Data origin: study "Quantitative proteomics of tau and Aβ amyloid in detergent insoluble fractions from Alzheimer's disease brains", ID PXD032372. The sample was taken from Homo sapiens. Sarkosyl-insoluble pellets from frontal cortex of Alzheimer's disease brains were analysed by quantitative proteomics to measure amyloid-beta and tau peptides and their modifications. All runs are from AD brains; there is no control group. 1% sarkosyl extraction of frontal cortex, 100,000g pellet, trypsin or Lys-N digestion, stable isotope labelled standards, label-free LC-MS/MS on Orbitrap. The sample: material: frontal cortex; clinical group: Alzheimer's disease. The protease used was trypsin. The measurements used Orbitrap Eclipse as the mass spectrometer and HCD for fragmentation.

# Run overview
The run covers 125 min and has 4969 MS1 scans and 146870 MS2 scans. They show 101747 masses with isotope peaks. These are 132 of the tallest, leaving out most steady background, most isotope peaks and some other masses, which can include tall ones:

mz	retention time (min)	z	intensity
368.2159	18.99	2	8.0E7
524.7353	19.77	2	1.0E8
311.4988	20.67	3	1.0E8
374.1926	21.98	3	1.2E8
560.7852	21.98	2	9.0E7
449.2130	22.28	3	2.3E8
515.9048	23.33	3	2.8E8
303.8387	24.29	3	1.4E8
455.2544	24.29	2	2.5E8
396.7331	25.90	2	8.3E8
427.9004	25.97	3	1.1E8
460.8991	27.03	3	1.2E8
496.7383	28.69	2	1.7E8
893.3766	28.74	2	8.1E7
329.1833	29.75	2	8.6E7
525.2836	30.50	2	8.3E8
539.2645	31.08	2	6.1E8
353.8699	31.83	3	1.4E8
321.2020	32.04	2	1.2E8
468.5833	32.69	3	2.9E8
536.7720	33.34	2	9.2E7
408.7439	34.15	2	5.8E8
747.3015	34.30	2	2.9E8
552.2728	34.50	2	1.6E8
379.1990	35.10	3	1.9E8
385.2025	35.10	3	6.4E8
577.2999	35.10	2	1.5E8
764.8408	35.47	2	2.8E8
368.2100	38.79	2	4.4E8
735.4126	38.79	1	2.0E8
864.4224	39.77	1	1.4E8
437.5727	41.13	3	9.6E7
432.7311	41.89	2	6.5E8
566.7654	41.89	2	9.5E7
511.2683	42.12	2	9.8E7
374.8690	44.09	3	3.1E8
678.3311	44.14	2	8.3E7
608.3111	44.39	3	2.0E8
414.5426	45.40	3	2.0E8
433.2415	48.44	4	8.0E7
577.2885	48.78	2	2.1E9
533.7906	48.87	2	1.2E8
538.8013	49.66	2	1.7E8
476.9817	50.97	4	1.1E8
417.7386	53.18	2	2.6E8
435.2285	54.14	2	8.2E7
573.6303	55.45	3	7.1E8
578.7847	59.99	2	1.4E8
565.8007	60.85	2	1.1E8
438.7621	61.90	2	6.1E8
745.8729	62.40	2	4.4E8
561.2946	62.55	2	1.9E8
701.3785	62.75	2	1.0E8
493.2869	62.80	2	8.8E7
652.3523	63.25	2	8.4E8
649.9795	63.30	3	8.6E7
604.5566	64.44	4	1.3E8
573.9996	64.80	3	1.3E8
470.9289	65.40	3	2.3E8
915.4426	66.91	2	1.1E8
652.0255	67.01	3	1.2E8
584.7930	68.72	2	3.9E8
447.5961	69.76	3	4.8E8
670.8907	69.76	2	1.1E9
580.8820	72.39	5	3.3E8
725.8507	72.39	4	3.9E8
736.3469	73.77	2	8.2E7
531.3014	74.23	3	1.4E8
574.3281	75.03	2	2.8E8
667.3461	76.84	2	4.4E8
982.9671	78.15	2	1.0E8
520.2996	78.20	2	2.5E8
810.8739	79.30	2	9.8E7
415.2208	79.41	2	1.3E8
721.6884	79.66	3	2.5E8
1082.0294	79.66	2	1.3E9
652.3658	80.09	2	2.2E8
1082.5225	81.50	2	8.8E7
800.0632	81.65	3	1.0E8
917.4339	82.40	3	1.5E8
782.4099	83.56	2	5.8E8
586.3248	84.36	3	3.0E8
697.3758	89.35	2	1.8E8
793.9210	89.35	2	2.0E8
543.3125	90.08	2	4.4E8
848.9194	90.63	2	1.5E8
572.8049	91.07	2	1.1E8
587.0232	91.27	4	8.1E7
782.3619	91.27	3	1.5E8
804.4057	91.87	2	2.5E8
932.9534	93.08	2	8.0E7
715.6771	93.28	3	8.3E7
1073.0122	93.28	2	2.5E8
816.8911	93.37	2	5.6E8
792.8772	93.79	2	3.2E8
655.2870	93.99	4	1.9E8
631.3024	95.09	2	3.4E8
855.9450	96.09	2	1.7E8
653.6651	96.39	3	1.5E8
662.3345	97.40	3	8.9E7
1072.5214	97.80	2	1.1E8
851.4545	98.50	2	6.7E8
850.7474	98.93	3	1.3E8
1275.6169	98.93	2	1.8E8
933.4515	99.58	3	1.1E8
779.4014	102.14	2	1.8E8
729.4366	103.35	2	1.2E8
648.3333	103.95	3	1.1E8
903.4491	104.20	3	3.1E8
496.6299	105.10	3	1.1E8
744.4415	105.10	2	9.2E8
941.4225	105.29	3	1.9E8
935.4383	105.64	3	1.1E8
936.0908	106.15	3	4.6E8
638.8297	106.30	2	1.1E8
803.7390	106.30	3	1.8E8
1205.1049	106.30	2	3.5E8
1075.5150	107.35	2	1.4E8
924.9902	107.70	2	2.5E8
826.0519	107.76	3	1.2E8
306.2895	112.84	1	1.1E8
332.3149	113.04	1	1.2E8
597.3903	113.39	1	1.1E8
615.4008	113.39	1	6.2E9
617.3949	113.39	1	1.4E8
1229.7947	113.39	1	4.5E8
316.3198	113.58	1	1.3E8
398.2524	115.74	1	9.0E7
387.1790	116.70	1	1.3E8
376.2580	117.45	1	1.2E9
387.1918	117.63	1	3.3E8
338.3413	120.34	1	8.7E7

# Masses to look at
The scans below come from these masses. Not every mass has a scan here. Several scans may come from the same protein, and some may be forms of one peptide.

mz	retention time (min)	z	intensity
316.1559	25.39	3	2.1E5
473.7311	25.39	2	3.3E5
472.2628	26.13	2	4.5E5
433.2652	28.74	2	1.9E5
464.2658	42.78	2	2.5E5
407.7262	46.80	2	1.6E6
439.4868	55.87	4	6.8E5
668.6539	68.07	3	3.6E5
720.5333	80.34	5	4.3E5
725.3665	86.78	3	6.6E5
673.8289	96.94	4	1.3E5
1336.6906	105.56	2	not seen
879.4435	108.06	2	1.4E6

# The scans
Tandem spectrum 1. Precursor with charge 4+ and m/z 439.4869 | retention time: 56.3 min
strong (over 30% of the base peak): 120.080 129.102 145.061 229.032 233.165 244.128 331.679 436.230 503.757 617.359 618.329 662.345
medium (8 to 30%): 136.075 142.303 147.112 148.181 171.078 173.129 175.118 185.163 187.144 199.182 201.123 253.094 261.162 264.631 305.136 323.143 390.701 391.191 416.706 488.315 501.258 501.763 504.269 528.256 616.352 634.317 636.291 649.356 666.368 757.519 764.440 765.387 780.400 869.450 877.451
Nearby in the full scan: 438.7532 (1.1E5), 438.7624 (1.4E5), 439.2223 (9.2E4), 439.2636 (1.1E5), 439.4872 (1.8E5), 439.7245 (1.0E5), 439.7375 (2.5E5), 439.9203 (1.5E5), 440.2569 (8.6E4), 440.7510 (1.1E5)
Ranked matches: {"HANIVTLHDLIHTDR": "99%"}
Protein: Cyclin-dependent kinase 18 (CDK18, Q07002)
Assigned peaks:
y1 175.12
y3 391.19
y4 528.26
y4++ 264.63
y7 869.45
y8++ 503.76
b3 323.14
b4 436.23
b9++ 501.26
b3-H2O 305.14
b6-H2O 618.33

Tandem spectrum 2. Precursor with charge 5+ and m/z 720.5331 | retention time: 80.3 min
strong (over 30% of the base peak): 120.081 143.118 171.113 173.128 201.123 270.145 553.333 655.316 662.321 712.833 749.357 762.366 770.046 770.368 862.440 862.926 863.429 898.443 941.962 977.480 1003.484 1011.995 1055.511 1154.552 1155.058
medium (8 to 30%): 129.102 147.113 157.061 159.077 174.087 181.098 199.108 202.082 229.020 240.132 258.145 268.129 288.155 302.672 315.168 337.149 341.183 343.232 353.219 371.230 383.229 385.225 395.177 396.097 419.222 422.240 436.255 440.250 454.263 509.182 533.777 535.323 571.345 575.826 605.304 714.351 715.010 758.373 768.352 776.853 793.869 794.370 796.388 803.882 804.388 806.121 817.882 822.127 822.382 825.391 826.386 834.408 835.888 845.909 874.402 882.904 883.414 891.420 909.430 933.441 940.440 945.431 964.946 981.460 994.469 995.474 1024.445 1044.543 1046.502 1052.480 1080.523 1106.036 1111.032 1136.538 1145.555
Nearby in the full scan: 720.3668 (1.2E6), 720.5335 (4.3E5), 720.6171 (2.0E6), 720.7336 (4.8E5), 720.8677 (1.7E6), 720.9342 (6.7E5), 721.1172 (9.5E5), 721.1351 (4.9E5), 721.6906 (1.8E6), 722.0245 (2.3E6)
Ranked matches: {"[Carbamidomethyl]-LSLSGGGPEFQRC[Carbamidomethyl]SHFFQMKNISFC[Carbamidomethyl]GC[Carbamidomethyl]HPR": "35%", "anything else": "65%"}
Protein: C-Jun-amino-terminal kinase-interacting protein 2 (MAPK8IP2, Q13387), if the peptide is right
Assigned peaks:
y13++ 817.88
y14++ 891.42
y15++ 964.95
b1 171.11
b2 258.15
b3 371.23
b15++ 835.89
b16++ 909.43
y14-NH3++ 882.90
y16-H2O++ 1024.45
b2-H2O 240.13
b3-H2O 353.22
b4-H2O 440.25
b14-H2O++ 758.37
a1 143.12
a3 343.23
immonium F 120.08
y14-NH3++ iso1 883.41

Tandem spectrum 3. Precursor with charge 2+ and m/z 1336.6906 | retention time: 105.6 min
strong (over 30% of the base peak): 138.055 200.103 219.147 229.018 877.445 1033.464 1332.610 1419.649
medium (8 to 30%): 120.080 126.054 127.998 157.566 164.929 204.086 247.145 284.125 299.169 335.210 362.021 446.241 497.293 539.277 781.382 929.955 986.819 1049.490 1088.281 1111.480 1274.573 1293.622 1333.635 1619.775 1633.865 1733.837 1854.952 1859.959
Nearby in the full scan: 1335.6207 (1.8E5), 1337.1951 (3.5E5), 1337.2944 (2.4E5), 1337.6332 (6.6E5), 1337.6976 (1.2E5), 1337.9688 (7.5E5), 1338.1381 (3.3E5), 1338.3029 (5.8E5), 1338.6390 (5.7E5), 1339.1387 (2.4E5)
Ranked matches: {"VLLSLAEDVLTVSPADGDPGPEPGAPR": "60%", "anything else": "40%"}
Protein: Alpha-1-syntrophin (SNTA1, Q13424), if the peptide is right
Assigned peaks:
y5 497.29
y9 877.45
y11 1049.49
y14 1332.61
y15 1419.65
y17 1619.78
int(PAD) 284.13

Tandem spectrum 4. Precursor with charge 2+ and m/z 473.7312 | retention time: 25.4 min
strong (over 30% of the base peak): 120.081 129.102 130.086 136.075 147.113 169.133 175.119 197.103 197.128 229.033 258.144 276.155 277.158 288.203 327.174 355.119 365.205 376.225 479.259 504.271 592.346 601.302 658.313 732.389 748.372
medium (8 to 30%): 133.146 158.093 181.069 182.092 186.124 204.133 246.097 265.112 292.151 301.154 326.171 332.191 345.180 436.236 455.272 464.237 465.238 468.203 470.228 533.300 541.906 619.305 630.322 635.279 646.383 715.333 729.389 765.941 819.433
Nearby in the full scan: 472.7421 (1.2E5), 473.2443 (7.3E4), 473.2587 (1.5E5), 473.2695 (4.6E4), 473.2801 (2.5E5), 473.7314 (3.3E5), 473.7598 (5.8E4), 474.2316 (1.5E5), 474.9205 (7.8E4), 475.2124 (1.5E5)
Ranked matches: {"GC[Carbamidomethyl]HLFGAGK": "95%"}
Protein: Citron Rho-interacting kinase (CIT, O14578)
Assigned peaks:
y1 147.11
y2 204.13
y4 332.19
y5 479.26
y6 592.35
y7++ 365.21
b3 355.12
b4 468.20
y1-H2O 129.10
y1-NH3 130.09
y2-H2O 186.12
y3-NH3 258.14
immonium F 120.08

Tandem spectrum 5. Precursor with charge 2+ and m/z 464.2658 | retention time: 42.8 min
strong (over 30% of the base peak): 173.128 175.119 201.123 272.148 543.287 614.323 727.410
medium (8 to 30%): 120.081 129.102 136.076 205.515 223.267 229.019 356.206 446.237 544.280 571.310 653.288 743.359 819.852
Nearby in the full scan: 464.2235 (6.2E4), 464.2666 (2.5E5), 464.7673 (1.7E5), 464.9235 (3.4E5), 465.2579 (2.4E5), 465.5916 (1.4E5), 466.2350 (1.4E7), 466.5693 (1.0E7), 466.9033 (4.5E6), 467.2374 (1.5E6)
Ranked matches: {"SLLAPPSSR": "99%"}
Protein: Citron Rho-interacting kinase (CIT, O14578)
Assigned peaks:
y1 175.12
y4 446.24
y5 543.29
y5++ 272.15
y6 614.32
y7 727.41
b2 201.12
a2 173.13

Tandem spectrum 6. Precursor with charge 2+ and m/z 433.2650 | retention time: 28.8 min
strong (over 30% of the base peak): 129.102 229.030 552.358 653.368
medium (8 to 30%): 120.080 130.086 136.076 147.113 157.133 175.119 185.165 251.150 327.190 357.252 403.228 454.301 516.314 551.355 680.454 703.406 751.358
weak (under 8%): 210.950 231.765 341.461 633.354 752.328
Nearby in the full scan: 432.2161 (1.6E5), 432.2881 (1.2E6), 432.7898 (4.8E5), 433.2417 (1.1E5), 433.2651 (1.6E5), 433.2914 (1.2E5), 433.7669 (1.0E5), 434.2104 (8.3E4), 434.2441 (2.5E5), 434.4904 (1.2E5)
Ranked matches: unassigned

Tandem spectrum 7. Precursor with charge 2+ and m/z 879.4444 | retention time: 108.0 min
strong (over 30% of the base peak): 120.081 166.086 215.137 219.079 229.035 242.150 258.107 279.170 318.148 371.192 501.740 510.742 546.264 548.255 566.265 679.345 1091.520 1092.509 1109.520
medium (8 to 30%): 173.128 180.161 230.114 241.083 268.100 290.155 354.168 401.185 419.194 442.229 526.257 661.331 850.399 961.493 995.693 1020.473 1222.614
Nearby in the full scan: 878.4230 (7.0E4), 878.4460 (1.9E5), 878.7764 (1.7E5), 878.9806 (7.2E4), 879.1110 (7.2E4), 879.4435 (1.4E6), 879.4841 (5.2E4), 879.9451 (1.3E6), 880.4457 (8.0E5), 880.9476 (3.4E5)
Ranked matches: {"M[Oxidation]AVTFIGNSTAIQELF": "99%"}
Protein: Tubulin beta chain (TUBB, P07437)
Assigned peaks:
y1 166.09
y2 279.17
b2 219.08
b3 318.15
b4 419.19
b5 566.27
b6 679.35
b8 850.40
b11 1109.52
b12 1222.61
b4-H2O 401.19
b5-H2O 548.26
b6-H2O 661.33
b10-H2O 1020.47
b11-H2O 1091.52
b11-NH3 1092.51
a3 290.16
int(QE-CO) 230.11
int(IQ) 242.15
int(QE) 258.11
int(IQE) 371.19
int(AIQE) 442.23
immonium F 120.08

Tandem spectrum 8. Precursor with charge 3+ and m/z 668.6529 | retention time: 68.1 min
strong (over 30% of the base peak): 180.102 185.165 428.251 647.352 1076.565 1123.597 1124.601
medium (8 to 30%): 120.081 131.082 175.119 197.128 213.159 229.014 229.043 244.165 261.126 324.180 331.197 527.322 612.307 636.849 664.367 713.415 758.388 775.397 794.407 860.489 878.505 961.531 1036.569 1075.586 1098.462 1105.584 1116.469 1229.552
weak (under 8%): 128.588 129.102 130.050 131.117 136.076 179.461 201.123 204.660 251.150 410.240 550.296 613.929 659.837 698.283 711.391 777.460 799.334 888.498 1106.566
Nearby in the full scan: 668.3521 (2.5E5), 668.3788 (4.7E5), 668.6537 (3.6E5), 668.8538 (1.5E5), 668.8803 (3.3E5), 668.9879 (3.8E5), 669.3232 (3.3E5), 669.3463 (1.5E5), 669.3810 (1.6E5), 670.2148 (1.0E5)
Ranked matches: {"SAEC[Carbamidomethyl]LHTTSELQPFLDR": "90%"}
Protein: Isoform 3 of Regulating synaptic membrane exocytosis protein 1 (RIMS1, Q86UR5-3) (or a close relative)
Assigned peaks:
y1 175.12
y4 550.30
y5 647.35
y5++ 324.18
y6 775.40
y7 888.50
b6 698.28
b7 799.33
b10 1116.47
b11 1229.55
y6-NH3 758.39
b10-H2O 1098.46
a2 131.08
immonium F 120.08
Probably co-isolated: IM[Oxidation]NTFSVVPSPK [z=2] - y2 244.17, b2 261.13, y3 331.20, y4 428.25, y5 527.32, y7 713.42, y8 860.49, y9 961.53, y10 1075.59

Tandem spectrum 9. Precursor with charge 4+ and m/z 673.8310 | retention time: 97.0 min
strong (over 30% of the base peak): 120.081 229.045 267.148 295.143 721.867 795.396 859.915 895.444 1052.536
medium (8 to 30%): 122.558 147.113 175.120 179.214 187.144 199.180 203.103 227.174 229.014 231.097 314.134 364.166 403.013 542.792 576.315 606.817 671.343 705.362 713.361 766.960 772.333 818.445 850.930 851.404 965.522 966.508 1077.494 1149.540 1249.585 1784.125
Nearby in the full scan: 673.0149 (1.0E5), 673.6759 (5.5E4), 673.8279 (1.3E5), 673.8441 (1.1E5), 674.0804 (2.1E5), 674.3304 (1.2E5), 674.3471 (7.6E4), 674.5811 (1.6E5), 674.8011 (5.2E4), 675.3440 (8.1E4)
Ranked matches: {"TETIEESLAEFTEQFNQLHNRR": "90%"}
Protein: Cyclin-dependent kinase 18 (CDK18, Q07002)
Assigned peaks:
y1 175.12
y8++ 542.79
y9++ 606.82
y10++ 671.34
y11++ 721.87
y12++ 795.40
y13++ 859.92
y14++ 895.44
b2 231.10
y11-NH3++ 713.36
y13-H2O++ 850.93
y13-NH3++ 851.40
b3-H2O 314.13
b7-H2O 772.33
a2 203.10
immonium F 120.08

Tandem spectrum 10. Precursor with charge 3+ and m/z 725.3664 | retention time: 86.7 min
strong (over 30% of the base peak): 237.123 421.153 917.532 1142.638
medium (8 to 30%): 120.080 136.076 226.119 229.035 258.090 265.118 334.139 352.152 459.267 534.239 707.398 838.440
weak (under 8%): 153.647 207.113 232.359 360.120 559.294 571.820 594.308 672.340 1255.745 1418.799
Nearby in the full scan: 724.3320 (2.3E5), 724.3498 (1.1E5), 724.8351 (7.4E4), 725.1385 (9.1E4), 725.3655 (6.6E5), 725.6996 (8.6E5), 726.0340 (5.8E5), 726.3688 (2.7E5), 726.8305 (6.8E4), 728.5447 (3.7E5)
Ranked matches: {"TYSFPC[Carbamidomethyl]YLPQPLINHAPR": "99%"}
Protein: Cyclin-dependent kinase 18 (CDK18, Q07002)
Assigned peaks:
y5 594.31
y6 707.40
y8 917.53
y8++ 459.27
y10 1142.64
y10++ 571.82
y11 1255.75
y12 1418.80
y14++ 838.44
b2 265.12
b3 352.15
b3-H2O 334.14
a2 237.12
int(PQ) 226.12
int(PC[Carbamidomethyl]) 258.09
int(PC[Carbamidomethyl]Y) 421.15
int(PC[Carbamidomethyl]YL) 534.24
immonium F 120.08
immonium Y 136.08

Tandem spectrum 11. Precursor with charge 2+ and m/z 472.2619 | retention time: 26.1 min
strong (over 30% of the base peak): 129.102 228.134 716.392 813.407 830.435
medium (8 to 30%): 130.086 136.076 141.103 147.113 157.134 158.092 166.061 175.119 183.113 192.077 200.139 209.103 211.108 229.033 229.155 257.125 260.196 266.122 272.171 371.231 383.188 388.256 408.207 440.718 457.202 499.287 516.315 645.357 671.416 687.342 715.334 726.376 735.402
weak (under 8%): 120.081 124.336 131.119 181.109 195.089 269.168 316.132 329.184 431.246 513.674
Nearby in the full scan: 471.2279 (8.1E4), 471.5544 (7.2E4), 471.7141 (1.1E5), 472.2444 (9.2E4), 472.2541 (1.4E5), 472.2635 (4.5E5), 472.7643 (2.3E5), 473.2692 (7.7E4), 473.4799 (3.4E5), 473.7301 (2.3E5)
Ranked matches: {"INAEQQLK": "99%"}
Protein: Citron Rho-interacting kinase (CIT, O14578)
Assigned peaks:
y1 147.11
y2 260.20
y3 388.26
y4 516.32
y5 645.36
y6 716.39
y7 830.44
b2 228.13
y1-H2O 129.10
y1-NH3 130.09
y3-NH3 371.23
y4-NH3 499.29
y7-NH3 813.41
b2-NH3 211.11
a2 200.14
int(QQ) 257.13
int(AEQQ) 457.20

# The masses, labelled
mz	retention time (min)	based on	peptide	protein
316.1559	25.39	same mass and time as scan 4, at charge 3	GC[Carbamidomethyl]HLFGAGK	CIT
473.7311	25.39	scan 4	GC[Carbamidomethyl]HLFGAGK	CIT
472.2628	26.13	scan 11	INAEQQLK	CIT
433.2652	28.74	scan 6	unlabelled	-
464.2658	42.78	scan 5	SLLAPPSSR	CIT
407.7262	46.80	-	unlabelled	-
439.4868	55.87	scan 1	HANIVTLHDLIHTDR	CDK18
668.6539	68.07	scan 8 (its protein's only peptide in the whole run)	SAEC[Carbamidomethyl]LHTTSELQPFLDR	RIMS1 (or a close relative) (rests on one peptide)
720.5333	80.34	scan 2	[Carbamidomethyl]-LSLSGGGPEFQRC[Carbamidomethyl]SHFFQMKNISFC[Carbamidomethyl]GC[Carbamidomethyl]HPR (only a guess)	MAPK8IP2, if the peptide is right
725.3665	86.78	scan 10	TYSFPC[Carbamidomethyl]YLPQPLINHAPR	CDK18
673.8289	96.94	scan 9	TETIEESLAEFTEQFNQLHNRR	CDK18
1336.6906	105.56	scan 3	VLLSLAEDVLTVSPADGDPGPEPGAPR (uncertain)	SNTA1, if the peptide is right
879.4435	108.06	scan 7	M[Oxidation]AVTFIGNSTAIQELF	TUBB

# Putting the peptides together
- Scans 1, 9 and 10: 3 peptides of Cyclin-dependent kinase 18 (CDK18, Q07002). These scans cover residues 20-41, 199-213 and 376-393 of its 474 residues.
- Scans 4, 5 and 11: 3 peptides of Citron Rho-interacting kinase (CIT, O14578). These scans cover residues 630-637, 1331-1339 and 1687-1695 of its 2027 residues.